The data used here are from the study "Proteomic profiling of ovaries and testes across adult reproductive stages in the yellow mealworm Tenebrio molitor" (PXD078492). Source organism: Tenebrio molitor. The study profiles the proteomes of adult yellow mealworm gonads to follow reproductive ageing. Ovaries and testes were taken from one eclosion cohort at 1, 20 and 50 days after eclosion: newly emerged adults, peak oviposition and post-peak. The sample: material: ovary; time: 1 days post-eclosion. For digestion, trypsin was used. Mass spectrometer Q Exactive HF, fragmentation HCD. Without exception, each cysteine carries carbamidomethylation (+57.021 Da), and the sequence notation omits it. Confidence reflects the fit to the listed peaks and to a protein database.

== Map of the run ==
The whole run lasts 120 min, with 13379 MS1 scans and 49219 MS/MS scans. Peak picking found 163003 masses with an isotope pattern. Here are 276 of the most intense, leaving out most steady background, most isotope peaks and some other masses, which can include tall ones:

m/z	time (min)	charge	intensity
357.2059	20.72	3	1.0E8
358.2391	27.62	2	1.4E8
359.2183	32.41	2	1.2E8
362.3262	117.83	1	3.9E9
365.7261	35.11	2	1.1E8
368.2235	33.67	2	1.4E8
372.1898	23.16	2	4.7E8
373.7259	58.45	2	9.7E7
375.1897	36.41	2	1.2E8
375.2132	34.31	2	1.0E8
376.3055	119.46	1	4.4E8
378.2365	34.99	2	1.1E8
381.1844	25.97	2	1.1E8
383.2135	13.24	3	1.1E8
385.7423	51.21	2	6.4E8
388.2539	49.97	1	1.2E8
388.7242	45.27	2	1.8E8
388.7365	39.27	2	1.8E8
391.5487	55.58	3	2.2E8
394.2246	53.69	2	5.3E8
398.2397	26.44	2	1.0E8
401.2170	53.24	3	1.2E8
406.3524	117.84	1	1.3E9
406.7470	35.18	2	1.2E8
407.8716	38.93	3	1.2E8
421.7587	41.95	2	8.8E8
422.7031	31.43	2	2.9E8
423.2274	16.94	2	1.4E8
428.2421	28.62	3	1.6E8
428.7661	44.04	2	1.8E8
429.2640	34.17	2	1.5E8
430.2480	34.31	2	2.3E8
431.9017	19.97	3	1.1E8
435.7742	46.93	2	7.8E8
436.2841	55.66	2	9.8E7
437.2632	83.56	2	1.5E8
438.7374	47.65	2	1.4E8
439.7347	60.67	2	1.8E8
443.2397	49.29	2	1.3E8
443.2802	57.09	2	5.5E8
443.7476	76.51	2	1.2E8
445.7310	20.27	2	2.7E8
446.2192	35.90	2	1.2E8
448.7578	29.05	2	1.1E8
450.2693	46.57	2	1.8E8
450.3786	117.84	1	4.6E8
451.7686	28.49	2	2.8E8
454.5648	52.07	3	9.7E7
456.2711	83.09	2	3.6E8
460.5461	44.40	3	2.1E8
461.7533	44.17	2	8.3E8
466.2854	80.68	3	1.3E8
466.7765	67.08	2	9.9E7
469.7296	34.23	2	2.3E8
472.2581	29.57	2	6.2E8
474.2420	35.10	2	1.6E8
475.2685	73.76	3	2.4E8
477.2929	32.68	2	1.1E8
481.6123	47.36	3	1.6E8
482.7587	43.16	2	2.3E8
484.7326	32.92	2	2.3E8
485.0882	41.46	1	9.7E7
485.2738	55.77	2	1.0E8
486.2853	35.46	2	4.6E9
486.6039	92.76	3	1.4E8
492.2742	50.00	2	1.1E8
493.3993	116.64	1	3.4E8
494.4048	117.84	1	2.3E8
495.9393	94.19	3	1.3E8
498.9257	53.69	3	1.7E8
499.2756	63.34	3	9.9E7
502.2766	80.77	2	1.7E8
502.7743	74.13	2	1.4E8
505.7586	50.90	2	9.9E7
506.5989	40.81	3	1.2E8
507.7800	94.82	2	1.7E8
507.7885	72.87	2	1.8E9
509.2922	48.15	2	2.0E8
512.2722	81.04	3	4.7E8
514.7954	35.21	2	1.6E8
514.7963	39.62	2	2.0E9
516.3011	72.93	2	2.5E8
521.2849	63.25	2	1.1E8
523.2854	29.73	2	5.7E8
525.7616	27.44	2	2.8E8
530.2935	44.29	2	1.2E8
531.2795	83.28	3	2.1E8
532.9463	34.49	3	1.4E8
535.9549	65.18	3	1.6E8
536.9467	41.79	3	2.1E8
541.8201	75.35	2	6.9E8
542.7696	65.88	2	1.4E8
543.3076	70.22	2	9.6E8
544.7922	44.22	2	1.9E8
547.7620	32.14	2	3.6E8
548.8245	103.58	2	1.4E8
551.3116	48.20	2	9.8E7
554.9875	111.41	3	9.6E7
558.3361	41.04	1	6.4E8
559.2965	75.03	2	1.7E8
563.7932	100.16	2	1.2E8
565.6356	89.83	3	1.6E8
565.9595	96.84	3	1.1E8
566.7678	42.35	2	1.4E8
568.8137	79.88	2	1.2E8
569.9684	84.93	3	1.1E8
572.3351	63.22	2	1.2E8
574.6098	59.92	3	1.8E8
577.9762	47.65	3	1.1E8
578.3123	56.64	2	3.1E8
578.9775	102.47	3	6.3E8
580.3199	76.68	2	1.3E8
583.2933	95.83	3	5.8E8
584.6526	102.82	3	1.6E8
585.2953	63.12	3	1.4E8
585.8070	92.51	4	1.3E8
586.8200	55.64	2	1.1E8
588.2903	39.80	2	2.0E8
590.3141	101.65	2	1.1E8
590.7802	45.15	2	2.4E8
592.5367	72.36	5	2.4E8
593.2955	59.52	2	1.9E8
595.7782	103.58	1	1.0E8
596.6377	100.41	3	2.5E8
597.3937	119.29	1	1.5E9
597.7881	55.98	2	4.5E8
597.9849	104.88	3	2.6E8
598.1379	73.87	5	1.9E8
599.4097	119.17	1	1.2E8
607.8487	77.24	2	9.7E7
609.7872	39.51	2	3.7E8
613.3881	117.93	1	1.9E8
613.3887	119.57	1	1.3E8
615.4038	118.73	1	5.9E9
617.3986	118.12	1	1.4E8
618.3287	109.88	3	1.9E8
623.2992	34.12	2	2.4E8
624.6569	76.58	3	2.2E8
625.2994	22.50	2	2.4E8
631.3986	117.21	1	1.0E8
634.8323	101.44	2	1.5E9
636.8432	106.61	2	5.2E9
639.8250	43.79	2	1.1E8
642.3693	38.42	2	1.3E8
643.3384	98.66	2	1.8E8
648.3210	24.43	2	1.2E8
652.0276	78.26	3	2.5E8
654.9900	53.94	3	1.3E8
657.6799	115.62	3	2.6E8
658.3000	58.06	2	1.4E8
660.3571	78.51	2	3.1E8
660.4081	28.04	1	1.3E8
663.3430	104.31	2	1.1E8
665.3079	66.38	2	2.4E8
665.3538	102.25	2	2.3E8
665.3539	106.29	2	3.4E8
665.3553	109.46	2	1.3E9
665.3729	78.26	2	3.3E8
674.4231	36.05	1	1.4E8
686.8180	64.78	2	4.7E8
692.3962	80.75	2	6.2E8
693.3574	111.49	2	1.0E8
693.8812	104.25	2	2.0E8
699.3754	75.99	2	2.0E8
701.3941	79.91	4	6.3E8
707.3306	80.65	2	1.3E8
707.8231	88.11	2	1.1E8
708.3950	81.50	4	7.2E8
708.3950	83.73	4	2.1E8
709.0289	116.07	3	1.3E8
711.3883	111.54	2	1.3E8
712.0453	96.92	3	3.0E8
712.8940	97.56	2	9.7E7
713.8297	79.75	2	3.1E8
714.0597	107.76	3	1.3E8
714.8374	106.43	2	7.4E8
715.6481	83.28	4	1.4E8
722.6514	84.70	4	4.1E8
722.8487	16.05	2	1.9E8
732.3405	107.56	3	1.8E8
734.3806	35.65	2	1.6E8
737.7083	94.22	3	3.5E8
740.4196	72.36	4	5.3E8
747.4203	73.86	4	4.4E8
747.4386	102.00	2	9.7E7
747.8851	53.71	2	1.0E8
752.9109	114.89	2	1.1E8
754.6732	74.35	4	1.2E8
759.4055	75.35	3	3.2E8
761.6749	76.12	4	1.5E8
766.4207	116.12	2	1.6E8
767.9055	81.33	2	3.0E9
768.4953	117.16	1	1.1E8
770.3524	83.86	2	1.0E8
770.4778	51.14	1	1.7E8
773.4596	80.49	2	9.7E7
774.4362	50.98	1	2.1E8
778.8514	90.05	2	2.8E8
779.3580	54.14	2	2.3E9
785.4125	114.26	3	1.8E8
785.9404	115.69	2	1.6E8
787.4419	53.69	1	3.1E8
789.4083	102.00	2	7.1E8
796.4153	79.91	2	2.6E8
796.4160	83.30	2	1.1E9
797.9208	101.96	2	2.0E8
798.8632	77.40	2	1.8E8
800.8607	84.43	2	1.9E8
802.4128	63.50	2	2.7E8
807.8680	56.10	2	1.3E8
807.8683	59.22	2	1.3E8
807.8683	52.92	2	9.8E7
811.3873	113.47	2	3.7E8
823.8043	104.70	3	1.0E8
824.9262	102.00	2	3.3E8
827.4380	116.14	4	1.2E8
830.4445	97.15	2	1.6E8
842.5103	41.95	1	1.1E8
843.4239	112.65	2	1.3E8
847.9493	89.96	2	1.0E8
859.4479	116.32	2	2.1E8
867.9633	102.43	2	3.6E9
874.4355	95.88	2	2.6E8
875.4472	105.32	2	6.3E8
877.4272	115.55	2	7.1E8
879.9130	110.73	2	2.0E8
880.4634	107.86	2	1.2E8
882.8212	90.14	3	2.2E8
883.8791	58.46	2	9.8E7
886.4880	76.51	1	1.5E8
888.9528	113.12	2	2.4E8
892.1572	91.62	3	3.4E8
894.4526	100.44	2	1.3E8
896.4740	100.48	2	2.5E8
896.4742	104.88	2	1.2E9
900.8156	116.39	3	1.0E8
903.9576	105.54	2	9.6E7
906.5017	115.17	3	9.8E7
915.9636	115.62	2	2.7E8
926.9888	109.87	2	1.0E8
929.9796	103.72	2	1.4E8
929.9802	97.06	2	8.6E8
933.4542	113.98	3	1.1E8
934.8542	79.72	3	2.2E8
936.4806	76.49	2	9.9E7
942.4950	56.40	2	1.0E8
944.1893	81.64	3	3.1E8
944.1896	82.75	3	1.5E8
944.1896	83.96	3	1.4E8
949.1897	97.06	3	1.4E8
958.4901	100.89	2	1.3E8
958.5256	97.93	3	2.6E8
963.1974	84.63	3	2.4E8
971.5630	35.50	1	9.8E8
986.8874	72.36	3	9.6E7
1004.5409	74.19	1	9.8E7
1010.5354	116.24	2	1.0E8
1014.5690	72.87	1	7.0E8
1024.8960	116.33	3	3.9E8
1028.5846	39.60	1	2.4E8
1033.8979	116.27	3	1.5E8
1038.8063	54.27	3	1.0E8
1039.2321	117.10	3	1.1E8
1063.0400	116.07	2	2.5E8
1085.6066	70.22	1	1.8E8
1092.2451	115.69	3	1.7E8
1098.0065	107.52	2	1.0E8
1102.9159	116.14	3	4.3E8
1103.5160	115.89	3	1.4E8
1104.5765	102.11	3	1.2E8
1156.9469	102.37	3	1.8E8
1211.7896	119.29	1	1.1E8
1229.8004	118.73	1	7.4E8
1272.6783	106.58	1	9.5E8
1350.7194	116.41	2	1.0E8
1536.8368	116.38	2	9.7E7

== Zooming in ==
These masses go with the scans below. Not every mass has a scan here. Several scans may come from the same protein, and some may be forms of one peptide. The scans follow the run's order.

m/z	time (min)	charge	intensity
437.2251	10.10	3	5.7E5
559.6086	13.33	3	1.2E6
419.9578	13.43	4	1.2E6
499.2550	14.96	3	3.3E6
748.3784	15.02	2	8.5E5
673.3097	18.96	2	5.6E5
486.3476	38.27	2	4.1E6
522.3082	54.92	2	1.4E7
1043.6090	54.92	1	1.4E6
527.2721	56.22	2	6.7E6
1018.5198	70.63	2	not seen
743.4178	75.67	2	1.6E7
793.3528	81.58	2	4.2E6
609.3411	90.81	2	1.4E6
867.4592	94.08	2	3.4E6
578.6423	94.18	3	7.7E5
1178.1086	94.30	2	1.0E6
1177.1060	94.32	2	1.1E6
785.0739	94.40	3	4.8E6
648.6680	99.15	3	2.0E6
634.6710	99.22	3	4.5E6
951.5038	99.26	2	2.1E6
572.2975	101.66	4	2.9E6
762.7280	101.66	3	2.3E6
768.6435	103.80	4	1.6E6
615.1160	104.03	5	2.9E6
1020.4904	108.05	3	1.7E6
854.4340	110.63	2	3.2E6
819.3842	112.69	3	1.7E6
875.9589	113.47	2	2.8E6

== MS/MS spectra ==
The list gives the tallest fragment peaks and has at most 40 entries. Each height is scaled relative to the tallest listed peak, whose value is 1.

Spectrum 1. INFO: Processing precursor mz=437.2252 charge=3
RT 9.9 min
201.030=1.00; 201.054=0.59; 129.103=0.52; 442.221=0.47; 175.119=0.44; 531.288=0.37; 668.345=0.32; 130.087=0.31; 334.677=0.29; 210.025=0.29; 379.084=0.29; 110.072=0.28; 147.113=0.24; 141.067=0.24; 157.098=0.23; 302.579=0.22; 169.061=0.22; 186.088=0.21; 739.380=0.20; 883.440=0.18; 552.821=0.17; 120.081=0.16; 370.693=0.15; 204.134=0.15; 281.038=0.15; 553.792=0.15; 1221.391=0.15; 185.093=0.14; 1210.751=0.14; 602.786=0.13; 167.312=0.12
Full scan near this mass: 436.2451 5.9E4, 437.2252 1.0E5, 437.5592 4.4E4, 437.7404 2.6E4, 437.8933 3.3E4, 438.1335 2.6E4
Match: ANQLGSAHEVQR
Estimated confidence: 99%
From: Spectrin alpha chain (GEV33_009626, A0A8J6HEM6)
Fragment annotation:
110.072	H immonium
169.061	b2-NH3+
175.119	y1+
186.088	b2+
334.677	y5++
442.221	y8++
531.288	y4+
553.792	y10-H2O++
668.345	y5+
739.380	y6+
883.440	y8+

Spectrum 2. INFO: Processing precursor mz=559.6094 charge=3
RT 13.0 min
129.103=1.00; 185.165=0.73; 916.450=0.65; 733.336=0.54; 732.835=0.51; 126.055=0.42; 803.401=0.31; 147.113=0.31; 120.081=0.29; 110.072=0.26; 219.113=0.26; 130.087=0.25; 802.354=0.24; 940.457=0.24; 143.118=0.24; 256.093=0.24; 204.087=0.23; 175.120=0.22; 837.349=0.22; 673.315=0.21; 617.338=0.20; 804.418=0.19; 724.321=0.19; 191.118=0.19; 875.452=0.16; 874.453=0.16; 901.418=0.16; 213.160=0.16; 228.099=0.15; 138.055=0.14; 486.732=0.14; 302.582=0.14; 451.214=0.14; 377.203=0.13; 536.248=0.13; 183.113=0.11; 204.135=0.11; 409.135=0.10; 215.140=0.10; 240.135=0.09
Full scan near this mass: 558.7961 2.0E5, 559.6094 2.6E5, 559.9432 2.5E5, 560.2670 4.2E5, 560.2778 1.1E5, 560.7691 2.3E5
Match: LVSEGNHHADSINQR
Estimated confidence: 90%
From: Spectrin alpha chain (GEV33_009626, A0A8J6HEM6)
Fragment annotation:
110.072	H immonium
175.120	y1+
185.165	a2+
213.160	b2+
617.338	y5+
724.321	y13-NH3++
732.835	y13++
733.336	y13++ isotope
803.401	y7+
940.457	y8+

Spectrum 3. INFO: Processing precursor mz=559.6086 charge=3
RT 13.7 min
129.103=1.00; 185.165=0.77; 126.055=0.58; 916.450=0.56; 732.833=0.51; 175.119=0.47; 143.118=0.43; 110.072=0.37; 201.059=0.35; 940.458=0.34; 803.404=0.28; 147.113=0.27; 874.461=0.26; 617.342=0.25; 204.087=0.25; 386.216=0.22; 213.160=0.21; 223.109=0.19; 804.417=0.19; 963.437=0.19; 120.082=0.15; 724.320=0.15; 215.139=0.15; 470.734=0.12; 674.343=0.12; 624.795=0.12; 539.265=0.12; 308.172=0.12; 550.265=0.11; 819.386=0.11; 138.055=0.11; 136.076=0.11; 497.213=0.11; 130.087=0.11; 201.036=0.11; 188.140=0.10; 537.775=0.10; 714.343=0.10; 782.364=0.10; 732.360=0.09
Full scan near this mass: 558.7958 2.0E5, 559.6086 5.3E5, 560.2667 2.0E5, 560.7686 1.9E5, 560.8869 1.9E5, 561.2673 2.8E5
The same precursor as scan 2. Recurring here: that scan's b2+, y1+, y5+, y7+, y8+ and y13++.
Match: LVSEGNHHADSINQR
Estimated confidence: 99%
From: Spectrin alpha chain (GEV33_009626, A0A8J6HEM6)
Fragment annotation:
110.072	H immonium
175.119	y1+
185.165	a2+
213.160	b2+
470.734	y8++
539.265	y9++
617.342	y5+
624.795	y11++
724.320	y13-NH3++
732.360	y6+
732.833	y13++
782.364	y14++
803.404	y7+
940.458	y8+

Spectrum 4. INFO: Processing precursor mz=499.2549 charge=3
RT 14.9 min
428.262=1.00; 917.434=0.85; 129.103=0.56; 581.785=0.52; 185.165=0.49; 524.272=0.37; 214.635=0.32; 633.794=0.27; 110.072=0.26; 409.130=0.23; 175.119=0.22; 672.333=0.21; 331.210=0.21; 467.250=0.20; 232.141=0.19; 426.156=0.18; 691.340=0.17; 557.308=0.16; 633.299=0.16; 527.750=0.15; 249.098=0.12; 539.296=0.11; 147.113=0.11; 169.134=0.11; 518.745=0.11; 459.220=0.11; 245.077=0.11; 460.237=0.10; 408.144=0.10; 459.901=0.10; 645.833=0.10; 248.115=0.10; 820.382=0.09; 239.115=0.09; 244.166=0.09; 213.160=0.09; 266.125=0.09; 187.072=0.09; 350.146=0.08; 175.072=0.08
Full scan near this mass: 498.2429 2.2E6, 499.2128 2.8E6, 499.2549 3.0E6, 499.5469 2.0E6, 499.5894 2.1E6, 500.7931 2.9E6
Match: LVQTHPESAEQTR
Estimated confidence: 99%
From: Spectrin alpha chain (GEV33_009626, A0A8J6HEM6)
Fragment annotation:
110.072	H immonium
175.119	y1+
185.165	a2+
213.160	b2+
459.220	y8++
518.745	y9-H2O++
527.750	y9++
633.299	y11-H2O++
633.794	y11-NH3++
691.340	y6+
820.382	y7+
917.434	y8+
Further peaks fit a co-eluting peptide: QHCPDGEDEPVGR/3 at m/z 499.21, with y2+ 232.141, b2+ 266.125, y3+ 331.210, b3+ 426.156, y4+ 428.262, y5+ 557.308, y6+ 672.333

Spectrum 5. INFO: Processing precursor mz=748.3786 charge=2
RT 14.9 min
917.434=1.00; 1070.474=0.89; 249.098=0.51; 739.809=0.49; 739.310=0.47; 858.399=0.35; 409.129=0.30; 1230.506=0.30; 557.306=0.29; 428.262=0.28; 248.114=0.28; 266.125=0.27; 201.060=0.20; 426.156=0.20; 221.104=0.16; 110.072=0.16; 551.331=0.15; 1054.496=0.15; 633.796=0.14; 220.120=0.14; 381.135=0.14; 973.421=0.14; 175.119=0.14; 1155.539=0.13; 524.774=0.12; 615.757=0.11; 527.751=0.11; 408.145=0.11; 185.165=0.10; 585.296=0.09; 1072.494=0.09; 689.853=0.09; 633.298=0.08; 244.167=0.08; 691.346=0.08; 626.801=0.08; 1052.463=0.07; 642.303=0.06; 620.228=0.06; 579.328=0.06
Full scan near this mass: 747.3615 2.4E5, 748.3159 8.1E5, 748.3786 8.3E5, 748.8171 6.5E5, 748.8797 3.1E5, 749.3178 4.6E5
Same neutral mass as scan 4, at another charge and at about the same time. Recurring here: scan 4's y1+, y6+, y8+ and y9++.
Match: LVQTHPESAEQTR
Estimated confidence: 99%
From: Spectrin alpha chain (GEV33_009626, A0A8J6HEM6)
Fragment annotation:
110.072	H immonium
175.119	y1+
185.165	a2+
527.751	y9++
551.331	a5+
579.328	b5+
633.298	y11-H2O++
633.796	y11-NH3++
642.303	y11++
691.346	y6+
917.434	y8+
1054.496	y9+
1155.539	y10+
Further peaks fit a co-eluting peptide: QHCPDGEDEPVGR/2 at m/z 748.31, with b2+ 266.125, b3+ 426.156, y4+ 428.262, y5+ 557.306, y8+ 858.399, y9+ 973.421, y10+ 1070.474, y11+ 1230.506

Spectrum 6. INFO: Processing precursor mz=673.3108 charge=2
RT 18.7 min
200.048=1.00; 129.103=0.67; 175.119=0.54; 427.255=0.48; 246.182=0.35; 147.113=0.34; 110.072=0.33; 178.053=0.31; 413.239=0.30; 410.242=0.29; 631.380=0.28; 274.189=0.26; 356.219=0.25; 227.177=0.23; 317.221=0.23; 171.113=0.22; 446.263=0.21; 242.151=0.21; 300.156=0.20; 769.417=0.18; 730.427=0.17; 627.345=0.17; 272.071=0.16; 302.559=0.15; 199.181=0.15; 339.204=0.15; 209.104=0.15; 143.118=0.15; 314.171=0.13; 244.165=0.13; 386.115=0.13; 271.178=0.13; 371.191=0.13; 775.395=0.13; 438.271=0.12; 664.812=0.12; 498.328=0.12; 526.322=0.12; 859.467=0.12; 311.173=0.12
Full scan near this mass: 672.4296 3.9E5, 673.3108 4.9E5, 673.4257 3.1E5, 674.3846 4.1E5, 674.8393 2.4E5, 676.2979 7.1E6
Match: (pyro)-QCAGSEEAVQKR
Estimated confidence: 60%
From: Spectrin alpha chain (GEV33_009626, A0A8J6HEM6), if the peptide is right
Fragment annotation:
175.119	y1+
272.071	b2+
730.427	y6+
859.467	y7+

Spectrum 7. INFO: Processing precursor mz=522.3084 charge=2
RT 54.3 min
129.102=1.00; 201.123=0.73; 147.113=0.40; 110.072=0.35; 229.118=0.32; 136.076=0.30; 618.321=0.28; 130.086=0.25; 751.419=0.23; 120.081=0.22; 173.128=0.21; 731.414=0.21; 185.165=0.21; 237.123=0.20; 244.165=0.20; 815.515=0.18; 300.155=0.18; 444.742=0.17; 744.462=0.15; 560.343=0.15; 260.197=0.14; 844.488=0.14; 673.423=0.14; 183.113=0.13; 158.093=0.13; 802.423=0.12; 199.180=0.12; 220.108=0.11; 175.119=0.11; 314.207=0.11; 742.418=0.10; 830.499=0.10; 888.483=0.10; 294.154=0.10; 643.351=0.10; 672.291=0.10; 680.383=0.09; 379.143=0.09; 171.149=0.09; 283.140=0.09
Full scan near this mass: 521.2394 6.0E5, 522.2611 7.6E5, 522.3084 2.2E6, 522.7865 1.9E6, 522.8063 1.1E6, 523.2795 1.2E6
Match: DLAALGDKIK
Estimated confidence: 99%
From: Spectrin alpha chain (GEV33_009626, A0A8J6HEM6)
Fragment annotation:
129.102	y1-H2O+
130.086	y1-NH3+
147.113	y1+
201.123	a2+
229.118	b2+
260.197	y2+
300.155	b3+
560.343	y5+
673.423	y6+
744.462	y7+

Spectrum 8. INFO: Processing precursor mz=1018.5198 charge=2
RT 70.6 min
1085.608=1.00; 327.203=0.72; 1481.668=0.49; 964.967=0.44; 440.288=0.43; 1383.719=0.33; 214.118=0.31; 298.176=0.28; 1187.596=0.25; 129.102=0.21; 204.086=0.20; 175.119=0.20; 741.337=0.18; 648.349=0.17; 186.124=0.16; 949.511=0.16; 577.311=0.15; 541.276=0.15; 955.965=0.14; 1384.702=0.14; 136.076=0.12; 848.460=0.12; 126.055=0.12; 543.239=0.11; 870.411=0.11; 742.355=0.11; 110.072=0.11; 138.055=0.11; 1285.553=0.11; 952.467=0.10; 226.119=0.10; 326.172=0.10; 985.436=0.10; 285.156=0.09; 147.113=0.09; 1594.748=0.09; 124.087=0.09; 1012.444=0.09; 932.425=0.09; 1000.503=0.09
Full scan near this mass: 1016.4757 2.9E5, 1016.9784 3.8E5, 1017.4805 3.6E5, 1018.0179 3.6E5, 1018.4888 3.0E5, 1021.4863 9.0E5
Match: NVILLPVGAGDDGAHSQNEK picked at isotope +2
Estimated confidence: 90%
From: Peptidase M20 dimerisation domain-containing protein (GEV33_010142, A0A8J6H675)
Fragment annotation:
110.072	H immonium
129.102	y1-H2O+
147.113	y1+
186.124	a2+
214.118	b2+
285.156	VGAG internal
327.203	b3+
440.288	b4+
741.337	y15++
742.355	y6+
870.411	y8+
985.436	y9+
1285.553	y13+
1481.668	y15+
1594.748	y16+

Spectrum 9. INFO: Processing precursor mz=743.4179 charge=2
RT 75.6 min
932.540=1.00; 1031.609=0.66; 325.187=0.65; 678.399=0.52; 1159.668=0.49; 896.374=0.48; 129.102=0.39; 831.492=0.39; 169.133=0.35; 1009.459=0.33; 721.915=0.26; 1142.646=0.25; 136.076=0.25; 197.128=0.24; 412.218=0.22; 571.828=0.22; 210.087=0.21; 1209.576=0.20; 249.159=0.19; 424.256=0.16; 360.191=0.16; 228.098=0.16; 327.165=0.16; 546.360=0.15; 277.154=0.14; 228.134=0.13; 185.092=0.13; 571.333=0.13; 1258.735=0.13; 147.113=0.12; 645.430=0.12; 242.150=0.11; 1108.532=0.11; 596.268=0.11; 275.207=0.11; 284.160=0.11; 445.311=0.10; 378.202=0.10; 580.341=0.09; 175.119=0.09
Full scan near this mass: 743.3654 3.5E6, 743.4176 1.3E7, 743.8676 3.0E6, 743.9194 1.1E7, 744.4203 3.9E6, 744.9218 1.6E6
Match: TARGVSGRASPITGR
Estimated confidence: 30%
Fragment annotation:
175.119	y1+

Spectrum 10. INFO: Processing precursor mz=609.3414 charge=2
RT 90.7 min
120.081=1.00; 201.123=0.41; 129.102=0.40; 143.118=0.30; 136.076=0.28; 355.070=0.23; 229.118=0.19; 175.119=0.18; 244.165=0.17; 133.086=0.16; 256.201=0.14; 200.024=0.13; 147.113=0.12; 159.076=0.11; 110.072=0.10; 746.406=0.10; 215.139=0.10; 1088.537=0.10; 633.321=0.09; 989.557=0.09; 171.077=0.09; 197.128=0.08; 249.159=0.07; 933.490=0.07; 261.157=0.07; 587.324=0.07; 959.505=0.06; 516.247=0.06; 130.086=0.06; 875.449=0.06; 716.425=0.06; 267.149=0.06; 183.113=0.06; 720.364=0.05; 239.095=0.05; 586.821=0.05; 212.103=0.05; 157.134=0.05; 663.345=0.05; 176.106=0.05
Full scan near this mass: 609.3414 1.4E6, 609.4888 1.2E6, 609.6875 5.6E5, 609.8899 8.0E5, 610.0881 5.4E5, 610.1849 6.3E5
Match: DLSSVQTLLNK
Estimated confidence: 90%
From: Spectrin alpha chain (GEV33_009626, A0A8J6HEM6)
Fragment annotation:
129.102	y1-H2O+
130.086	y1-NH3+
147.113	y1+
201.123	a2+
229.118	b2+
261.157	y2+
716.425	y6+
989.557	y9+

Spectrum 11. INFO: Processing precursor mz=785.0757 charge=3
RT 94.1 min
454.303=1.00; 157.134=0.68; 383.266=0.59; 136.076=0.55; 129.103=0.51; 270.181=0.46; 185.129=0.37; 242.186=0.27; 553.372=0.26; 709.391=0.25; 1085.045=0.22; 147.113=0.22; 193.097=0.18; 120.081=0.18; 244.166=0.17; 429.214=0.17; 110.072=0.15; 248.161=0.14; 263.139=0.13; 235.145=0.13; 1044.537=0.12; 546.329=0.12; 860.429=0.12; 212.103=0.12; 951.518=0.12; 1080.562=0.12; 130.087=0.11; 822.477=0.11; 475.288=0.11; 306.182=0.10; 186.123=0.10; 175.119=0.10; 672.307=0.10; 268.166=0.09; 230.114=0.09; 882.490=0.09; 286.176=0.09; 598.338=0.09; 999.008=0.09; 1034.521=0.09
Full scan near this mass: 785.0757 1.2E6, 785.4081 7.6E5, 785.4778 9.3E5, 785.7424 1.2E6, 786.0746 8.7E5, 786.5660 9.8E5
Match: AITAGDRPYVTQEELYANLTK
Estimated confidence: 99%
From: Spectrin alpha chain (GEV33_009626, A0A8J6HEM6)
Fragment annotation:
129.103	y1-H2O+
130.087	y1-NH3+
136.076	Y immonium
147.113	y1+
157.134	a2+
185.129	b2+
212.103	TQ-H2O internal
230.114	TQ internal
235.145	YV-CO internal
248.161	y2+
263.139	YV internal
268.166	b3-H2O+
286.176	b3+
475.288	y4+
546.329	y5+
709.391	y6+
822.477	y7+
951.518	y8+
999.008	y17++
1034.521	y18++
1044.537	b10+
1080.562	y9+
1085.045	y19++

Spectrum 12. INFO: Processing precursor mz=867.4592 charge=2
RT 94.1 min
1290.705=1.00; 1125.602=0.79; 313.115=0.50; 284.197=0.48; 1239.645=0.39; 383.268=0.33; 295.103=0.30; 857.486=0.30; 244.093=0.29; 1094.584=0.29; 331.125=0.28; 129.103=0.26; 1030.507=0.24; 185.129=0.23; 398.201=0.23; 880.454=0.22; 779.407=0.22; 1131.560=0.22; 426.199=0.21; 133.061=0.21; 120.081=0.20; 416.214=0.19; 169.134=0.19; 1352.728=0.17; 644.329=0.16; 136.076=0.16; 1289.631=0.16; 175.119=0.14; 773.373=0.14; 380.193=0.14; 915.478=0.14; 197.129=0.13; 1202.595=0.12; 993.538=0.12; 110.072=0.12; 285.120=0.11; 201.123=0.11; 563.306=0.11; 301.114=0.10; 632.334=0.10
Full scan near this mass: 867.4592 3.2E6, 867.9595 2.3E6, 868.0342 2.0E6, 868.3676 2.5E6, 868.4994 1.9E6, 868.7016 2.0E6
Match: EGGSIPVTLTFQQATGK
Estimated confidence: 99%
From: Peptidase M20 dimerisation domain-containing protein (GEV33_010142, A0A8J6H675)
Fragment annotation:
120.081	F immonium
129.103	y1-H2O+
244.093	b3+
313.115	b4-H2O+
331.125	b4+
426.199	b5-H2O+
632.334	y6+
779.407	y7+
880.454	y8+
993.538	y9+
1094.584	y10+
1290.705	y12+
Further peaks fit a co-eluting peptide: DQGQCGSCWSFSATGSLEGQHFR/3 at m/z 868.03, with y1+ 175.119, b3+ 301.114, y5+ 644.329, y6+ 773.373, y9+ 1030.507, y10+ 1131.560, y11+ 1202.595, y12+ 1289.631

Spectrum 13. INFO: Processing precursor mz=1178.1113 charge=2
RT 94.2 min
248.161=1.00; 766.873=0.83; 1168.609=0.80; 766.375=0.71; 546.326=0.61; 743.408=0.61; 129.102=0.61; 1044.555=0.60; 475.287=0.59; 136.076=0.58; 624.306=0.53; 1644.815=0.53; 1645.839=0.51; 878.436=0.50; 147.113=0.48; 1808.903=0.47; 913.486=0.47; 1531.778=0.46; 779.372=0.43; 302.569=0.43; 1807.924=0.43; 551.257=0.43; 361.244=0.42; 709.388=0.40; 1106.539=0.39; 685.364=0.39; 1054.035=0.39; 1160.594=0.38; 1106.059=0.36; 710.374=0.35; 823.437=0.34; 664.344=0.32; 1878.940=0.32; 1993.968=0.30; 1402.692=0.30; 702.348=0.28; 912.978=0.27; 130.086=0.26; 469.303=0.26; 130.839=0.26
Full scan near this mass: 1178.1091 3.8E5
Match: AITAGDRPYVTQEELYANLTK picked at isotope +2
Estimated confidence: 99%
From: Spectrin alpha chain (GEV33_009626, A0A8J6HEM6)
Fragment annotation:
129.102	y1-H2O+
130.086	y1-NH3+
136.076	Y immonium
147.113	y1+
248.161	y2+
361.244	y3+
475.287	y4+
546.326	y5+
685.364	b7+
709.388	y6+
766.375	b14++
766.873	b14++ isotope
912.978	y15++
913.486	y15++ isotope
1044.555	b10+
1402.692	b13+
1644.815	b15+
1807.924	y15-NH3+
1878.940	b17+

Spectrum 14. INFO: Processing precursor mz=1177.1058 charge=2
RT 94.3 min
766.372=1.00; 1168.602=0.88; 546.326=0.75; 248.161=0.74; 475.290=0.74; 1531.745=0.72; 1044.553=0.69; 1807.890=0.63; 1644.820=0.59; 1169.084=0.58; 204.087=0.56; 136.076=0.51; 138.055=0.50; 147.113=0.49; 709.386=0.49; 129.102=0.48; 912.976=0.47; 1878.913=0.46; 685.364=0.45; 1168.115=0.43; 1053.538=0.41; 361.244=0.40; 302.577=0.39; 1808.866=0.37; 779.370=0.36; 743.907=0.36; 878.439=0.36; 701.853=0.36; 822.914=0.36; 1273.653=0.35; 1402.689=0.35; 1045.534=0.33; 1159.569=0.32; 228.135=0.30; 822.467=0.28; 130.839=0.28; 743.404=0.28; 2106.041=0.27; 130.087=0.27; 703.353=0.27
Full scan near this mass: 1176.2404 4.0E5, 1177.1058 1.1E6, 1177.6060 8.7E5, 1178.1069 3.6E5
The same neutral mass as scan 11, at another charge and at about the same time. The peaks in common include scan 11's b10+, y1+, y2+, y4+, y5+, y6+ and y7+.
Match: AITAGDRPYVTQEELYANLTK
Estimated confidence: 99%
From: Spectrin alpha chain (GEV33_009626, A0A8J6HEM6)
Fragment annotation:
129.102	y1-H2O+
130.087	y1-NH3+
136.076	Y immonium
147.113	y1+
228.135	NL internal
248.161	y2+
361.244	y3+
475.290	y4+
546.326	y5+
685.364	b7+
701.853	b13++
709.386	y6+
766.372	b14++
822.467	y7+
822.914	b15++
912.976	y15++
1044.553	b10+
1053.538	b19++
1168.115	parent-H2O++
1168.602	parent-NH3++
1273.653	b12+
1402.689	b13+
1531.745	b14+
1644.820	b15+
1807.890	b16+
1878.913	b17+
2106.041	b19+

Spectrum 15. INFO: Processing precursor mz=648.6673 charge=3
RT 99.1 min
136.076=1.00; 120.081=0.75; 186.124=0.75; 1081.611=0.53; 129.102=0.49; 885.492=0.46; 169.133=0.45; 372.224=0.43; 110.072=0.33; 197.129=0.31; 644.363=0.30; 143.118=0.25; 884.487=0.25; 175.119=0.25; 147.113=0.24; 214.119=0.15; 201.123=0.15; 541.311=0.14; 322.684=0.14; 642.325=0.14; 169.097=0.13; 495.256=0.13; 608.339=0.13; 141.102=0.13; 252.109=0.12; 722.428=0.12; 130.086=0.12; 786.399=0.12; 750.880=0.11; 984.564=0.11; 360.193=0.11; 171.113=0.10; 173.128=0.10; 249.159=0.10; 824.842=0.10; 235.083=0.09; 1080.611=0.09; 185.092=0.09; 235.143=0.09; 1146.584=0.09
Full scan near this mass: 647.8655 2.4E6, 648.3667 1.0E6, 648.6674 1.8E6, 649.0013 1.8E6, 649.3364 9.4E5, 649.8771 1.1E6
Match: YPSLSIHGIEGAFAEPGAK
Estimated confidence: 90%
From: Peptidase M20 dimerisation domain-containing protein (GEV33_010142, A0A8J6H675)
Fragment annotation:
110.072	H immonium
120.081	F immonium
129.102	y1-H2O+
130.086	y1-NH3+
136.076	Y immonium
147.113	y1+
201.123	y2-NH3+
360.193	y7++
372.224	y4+
642.325	y13++
1146.584	y12+

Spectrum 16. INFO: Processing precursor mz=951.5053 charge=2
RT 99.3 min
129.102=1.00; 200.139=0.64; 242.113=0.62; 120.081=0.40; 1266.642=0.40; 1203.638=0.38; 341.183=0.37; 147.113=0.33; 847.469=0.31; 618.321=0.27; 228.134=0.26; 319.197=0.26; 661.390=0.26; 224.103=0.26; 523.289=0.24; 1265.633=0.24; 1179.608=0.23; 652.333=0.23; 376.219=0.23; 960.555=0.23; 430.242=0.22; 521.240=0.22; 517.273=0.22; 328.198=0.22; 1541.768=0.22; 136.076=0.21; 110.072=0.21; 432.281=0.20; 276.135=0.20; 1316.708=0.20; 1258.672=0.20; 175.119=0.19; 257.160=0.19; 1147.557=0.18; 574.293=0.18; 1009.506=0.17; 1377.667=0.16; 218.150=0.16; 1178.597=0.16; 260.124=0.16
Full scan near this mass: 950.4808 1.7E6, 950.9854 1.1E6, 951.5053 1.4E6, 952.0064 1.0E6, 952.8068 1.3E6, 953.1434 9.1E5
Match: AKQEEINELWTQLTAK
Estimated confidence: 99%
From: Spectrin alpha chain (GEV33_009626, A0A8J6HEM6)
Fragment annotation:
129.102	y1-H2O+
147.113	y1+
200.139	b2+
218.150	y2+
319.197	y3+
328.198	b3+
432.281	y4+
661.390	y6+
847.469	y7+
960.555	y8+
1203.638	y10+
Further peaks fit a co-eluting peptide: ASTVFQSGIENIEFTQK/2 at m/z 949.98, with b3+ 260.124, y3+ 376.219, y4+ 523.289, y5+ 652.333, y10+ 1178.597, y11+ 1265.633

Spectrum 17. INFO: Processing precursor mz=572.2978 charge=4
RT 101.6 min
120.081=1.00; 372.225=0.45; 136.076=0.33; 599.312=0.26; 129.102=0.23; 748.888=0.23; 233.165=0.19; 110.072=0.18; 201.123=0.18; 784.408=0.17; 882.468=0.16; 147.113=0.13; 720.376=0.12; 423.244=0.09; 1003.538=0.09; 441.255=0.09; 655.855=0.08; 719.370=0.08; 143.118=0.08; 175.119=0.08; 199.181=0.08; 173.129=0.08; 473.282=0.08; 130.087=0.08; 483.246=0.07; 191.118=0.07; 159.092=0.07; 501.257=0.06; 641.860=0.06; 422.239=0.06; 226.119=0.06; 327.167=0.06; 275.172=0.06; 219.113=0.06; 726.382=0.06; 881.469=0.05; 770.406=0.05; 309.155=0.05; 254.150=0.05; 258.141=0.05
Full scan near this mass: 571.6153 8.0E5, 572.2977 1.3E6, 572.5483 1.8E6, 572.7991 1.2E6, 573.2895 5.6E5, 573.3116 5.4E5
Match: WRYPSLSIHGIEGAFAEPGAK
Estimated confidence: 99%
From: Peptidase M20 dimerisation domain-containing protein (GEV33_010142, A0A8J6H675)
Fragment annotation:
110.072	H immonium
120.081	F immonium
129.102	y1-H2O+
130.087	y1-NH3+
136.076	Y immonium
147.113	y1+
159.092	W immonium
191.118	AF-CO internal
201.123	y2-NH3+
219.113	AF internal
226.119	PGA internal
275.172	y3+
372.225	y4+
599.312	b10++
655.855	b11++
719.370	y7+
720.376	b12++
748.888	b13++
784.408	b14++
1003.538	b8+

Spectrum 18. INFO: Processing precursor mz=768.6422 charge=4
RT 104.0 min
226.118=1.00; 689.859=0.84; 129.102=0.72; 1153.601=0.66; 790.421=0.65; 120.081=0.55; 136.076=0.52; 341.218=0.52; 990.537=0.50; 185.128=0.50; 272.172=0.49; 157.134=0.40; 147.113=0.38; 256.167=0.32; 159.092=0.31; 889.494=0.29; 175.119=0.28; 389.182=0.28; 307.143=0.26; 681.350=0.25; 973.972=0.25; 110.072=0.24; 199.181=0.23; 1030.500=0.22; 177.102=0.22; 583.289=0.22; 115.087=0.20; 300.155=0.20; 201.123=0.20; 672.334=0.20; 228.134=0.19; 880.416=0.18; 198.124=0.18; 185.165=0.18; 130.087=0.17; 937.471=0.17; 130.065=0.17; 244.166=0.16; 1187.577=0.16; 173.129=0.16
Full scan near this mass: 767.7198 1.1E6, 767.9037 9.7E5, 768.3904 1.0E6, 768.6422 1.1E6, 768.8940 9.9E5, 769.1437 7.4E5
Match: IAALESLANQLIENEHYASDDIDNKRK picked at isotope +1
Estimated confidence: 55%
From: Spectrin alpha chain (GEV33_009626, A0A8J6HEM6), if the peptide is right
Fragment annotation:
110.072	H immonium
129.102	y1-H2O+
130.087	y1-NH3+
136.076	Y immonium
147.113	y1+
157.134	a2+
185.128	b2+
256.167	b3+
973.972	y16++
1030.500	y17++

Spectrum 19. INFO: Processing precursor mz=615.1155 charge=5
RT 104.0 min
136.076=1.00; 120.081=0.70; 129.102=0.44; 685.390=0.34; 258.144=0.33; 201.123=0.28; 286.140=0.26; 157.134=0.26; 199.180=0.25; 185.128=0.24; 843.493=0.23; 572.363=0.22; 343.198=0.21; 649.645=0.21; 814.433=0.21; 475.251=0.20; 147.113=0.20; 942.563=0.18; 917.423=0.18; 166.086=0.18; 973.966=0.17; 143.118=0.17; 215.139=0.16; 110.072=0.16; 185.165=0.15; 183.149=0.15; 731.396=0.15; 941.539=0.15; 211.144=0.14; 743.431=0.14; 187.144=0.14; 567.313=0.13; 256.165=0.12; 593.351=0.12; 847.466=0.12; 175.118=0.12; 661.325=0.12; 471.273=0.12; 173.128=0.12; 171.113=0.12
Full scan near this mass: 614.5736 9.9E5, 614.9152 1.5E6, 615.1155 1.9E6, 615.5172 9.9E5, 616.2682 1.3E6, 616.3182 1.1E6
Match: IAALESLANQLIENEHYASDDIDNKRK picked at isotope +1
Estimated confidence: 60%
From: Spectrin alpha chain (GEV33_009626, A0A8J6HEM6), if the peptide is right
Fragment annotation:
110.072	H immonium
129.102	y1-H2O+
136.076	Y immonium
147.113	y1+
157.134	a2+
185.128	b2+
256.165	b3+
567.313	b6-H2O+
649.645	y16+++
917.423	y15++
973.966	y16++

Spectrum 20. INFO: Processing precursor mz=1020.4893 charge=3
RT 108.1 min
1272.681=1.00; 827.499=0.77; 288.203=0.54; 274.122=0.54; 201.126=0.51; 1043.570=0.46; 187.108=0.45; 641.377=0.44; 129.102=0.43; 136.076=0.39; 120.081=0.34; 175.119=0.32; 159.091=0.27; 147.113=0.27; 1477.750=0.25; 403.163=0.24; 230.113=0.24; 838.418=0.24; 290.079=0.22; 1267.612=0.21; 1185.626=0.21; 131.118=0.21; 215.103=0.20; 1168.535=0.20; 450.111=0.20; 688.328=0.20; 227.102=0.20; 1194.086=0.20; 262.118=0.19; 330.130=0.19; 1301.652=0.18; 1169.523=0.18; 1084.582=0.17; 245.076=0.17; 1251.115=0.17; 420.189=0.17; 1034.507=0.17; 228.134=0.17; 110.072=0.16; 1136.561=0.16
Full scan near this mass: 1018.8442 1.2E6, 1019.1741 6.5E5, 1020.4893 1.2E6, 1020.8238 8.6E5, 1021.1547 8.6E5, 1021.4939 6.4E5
Match: DVDETIDWIQEKDEALNNDDLGKDLR
Estimated confidence: 60%
From: Spectrin alpha chain (GEV33_009626, A0A8J6HEM6), if the peptide is right
Fragment annotation:
159.091	W immonium
175.119	y1+
187.108	a2+
215.103	b2+
288.203	y2+
330.130	b3+
1136.561	y19++
1194.086	y20++

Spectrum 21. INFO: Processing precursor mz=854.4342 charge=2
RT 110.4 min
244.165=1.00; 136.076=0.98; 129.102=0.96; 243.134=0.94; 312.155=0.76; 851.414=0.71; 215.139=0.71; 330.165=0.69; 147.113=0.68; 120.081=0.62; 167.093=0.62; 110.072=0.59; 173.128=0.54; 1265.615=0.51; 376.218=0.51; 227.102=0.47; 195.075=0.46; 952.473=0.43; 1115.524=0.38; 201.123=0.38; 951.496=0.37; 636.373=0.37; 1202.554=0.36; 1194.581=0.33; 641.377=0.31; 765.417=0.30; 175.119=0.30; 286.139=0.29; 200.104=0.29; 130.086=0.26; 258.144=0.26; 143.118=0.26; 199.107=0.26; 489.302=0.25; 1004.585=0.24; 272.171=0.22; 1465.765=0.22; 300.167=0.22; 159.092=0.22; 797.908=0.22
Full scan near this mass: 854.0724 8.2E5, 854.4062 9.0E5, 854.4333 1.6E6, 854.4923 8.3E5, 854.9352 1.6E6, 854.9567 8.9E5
Match: LESIADQWEFLTQK
Estimated confidence: 99%
From: Spectrin alpha chain (GEV33_009626, A0A8J6HEM6)
Fragment annotation:
120.081	F immonium
129.102	y1-H2O+
130.086	y1-NH3+
147.113	y1+
159.092	W immonium
173.128	SI-CO internal
201.123	SI internal
215.139	a2+
243.134	b2+
258.144	y2-NH3+
312.155	b3-H2O+
330.165	b3+
376.218	y3+
489.302	y4+
636.373	y5+
765.417	y6+
951.496	y7+
1194.581	y9+
1265.615	y10+

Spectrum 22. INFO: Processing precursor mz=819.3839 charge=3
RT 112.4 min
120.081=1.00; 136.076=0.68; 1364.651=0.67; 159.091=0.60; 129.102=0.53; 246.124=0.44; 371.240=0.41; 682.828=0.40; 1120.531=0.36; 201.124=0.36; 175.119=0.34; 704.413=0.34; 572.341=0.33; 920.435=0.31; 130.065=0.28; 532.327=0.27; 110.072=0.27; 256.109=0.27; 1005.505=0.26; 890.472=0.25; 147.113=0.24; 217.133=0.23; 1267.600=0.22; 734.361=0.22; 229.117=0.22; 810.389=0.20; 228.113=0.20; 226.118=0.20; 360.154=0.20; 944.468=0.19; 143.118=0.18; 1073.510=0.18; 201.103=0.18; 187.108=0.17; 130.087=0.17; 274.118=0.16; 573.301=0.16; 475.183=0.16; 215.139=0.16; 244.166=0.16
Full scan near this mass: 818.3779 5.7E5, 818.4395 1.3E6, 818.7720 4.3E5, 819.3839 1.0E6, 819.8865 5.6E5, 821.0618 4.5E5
Match: RASAFNSWFENAEEDLTDPVR picked at isotope +2
Estimated confidence: 90%
From: Spectrin alpha chain (GEV33_009626, A0A8J6HEM6)
Fragment annotation:
120.081	F immonium
159.091	W immonium
175.119	y1+
371.240	y3+
734.361	b7+
920.435	b8+
944.468	y8+
1073.510	y9+

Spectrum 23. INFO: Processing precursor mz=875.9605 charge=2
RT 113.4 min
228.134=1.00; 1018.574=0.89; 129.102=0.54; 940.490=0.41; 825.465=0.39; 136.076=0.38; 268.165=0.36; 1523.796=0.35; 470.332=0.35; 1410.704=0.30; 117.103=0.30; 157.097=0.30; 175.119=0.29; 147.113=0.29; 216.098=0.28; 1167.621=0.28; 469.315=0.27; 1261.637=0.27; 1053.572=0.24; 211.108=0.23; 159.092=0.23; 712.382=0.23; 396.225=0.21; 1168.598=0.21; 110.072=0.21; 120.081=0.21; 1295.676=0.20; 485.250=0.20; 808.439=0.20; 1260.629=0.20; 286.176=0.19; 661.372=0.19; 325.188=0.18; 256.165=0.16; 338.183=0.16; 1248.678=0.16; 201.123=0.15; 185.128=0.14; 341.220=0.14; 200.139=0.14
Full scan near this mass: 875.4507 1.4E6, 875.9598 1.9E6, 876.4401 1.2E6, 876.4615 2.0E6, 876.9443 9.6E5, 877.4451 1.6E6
Match: VQLDQNLDLNLFYR
Estimated confidence: 99%
From: Spectrin alpha chain (GEV33_009626, A0A8J6HEM6)
Fragment annotation:
120.081	F immonium
136.076	Y immonium
175.119	y1+
200.139	a2+
211.108	b2-NH3+
228.134	b2+
338.183	y2+
341.220	b3+
485.250	y3+
712.382	y5+
808.439	y6-NH3+
825.465	y6+
940.490	y7+
1053.572	y8+
1167.621	y9+
1295.676	y10+
1410.704	y11+
1523.796	y12+

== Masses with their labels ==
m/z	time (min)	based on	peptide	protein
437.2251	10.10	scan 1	ANQLGSAHEVQR	Spectrin alpha chain (A0A8J6HEM6)
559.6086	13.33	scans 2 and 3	LVSEGNHHADSINQR	Spectrin alpha chain (A0A8J6HEM6)
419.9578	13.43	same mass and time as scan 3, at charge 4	LVSEGNHHADSINQR	Spectrin alpha chain (A0A8J6HEM6)
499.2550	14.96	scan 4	LVQTHPESAEQTR	Spectrin alpha chain (A0A8J6HEM6)
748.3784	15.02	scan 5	LVQTHPESAEQTR	Spectrin alpha chain (A0A8J6HEM6)
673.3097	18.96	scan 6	(pyro)-QCAGSEEAVQKR (uncertain)	Spectrin alpha chain (A0A8J6HEM6), if the peptide is right
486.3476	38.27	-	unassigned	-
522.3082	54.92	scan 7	DLAALGDKIK	Spectrin alpha chain (A0A8J6HEM6)
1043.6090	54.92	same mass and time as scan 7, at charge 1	DLAALGDKIK	Spectrin alpha chain (A0A8J6HEM6)
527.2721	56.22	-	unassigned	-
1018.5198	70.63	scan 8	NVILLPVGAGDDGAHSQNEK picked at isotope +2	Peptidase M20 dimerisation domain-containing protein (A0A8J6H675)
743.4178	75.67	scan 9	TARGVSGRASPITGR (only a guess)	-
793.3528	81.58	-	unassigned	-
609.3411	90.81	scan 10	DLSSVQTLLNK	Spectrin alpha chain (A0A8J6HEM6)
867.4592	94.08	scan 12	EGGSIPVTLTFQQATGK	Peptidase M20 dimerisation domain-containing protein (A0A8J6H675)
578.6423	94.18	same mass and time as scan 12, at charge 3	EGGSIPVTLTFQQATGK	Peptidase M20 dimerisation domain-containing protein (A0A8J6H675)
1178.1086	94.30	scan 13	AITAGDRPYVTQEELYANLTK picked at isotope +2	Spectrin alpha chain (A0A8J6HEM6)
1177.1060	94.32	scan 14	AITAGDRPYVTQEELYANLTK	Spectrin alpha chain (A0A8J6HEM6)
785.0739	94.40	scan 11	AITAGDRPYVTQEELYANLTK	Spectrin alpha chain (A0A8J6HEM6)
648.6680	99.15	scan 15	YPSLSIHGIEGAFAEPGAK	Peptidase M20 dimerisation domain-containing protein (A0A8J6H675)
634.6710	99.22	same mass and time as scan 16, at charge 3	AKQEEINELWTQLTAK	Spectrin alpha chain (A0A8J6HEM6)
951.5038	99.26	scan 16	AKQEEINELWTQLTAK	Spectrin alpha chain (A0A8J6HEM6)
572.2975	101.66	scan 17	WRYPSLSIHGIEGAFAEPGAK	Peptidase M20 dimerisation domain-containing protein (A0A8J6H675)
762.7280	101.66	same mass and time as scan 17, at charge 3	WRYPSLSIHGIEGAFAEPGAK	Peptidase M20 dimerisation domain-containing protein (A0A8J6H675)
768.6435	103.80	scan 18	IAALESLANQLIENEHYASDDIDNKRK picked at isotope +1 (uncertain)	Spectrin alpha chain (A0A8J6HEM6), if the peptide is right
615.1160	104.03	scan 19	IAALESLANQLIENEHYASDDIDNKRK picked at isotope +1 (uncertain)	Spectrin alpha chain (A0A8J6HEM6), if the peptide is right
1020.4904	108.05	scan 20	DVDETIDWIQEKDEALNNDDLGKDLR (uncertain)	Spectrin alpha chain (A0A8J6HEM6), if the peptide is right
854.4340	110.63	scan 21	LESIADQWEFLTQK	Spectrin alpha chain (A0A8J6HEM6)
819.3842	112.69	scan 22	RASAFNSWFENAEEDLTDPVR picked at isotope +2	Spectrin alpha chain (A0A8J6HEM6)
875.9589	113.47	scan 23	VQLDQNLDLNLFYR	Spectrin alpha chain (A0A8J6HEM6)

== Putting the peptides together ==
- Scans 1, 2, 3, 4, 5, 7, 10, 11, 13, 14, 16, 21, 22 and 23: 10 peptides of Spectrin alpha chain (GEV33_009626, A0A8J6HEM6). These scans cover residues 1174-1185, 1229-1238, 1247-1275, 1387-1400, 1581-1594, 1884-1898, 1955-1965, 2047-2067 and 2357-2377 of its 2415 residues. Scans 6, 18, 19 and 20 may belong here too.
- Scans 8, 12, 15 and 17: 4 peptides of Peptidase M20 dimerisation domain-containing protein (GEV33_010142, A0A8J6H675). These scans cover residues 739-759 and 844-880 of its 1091 residues.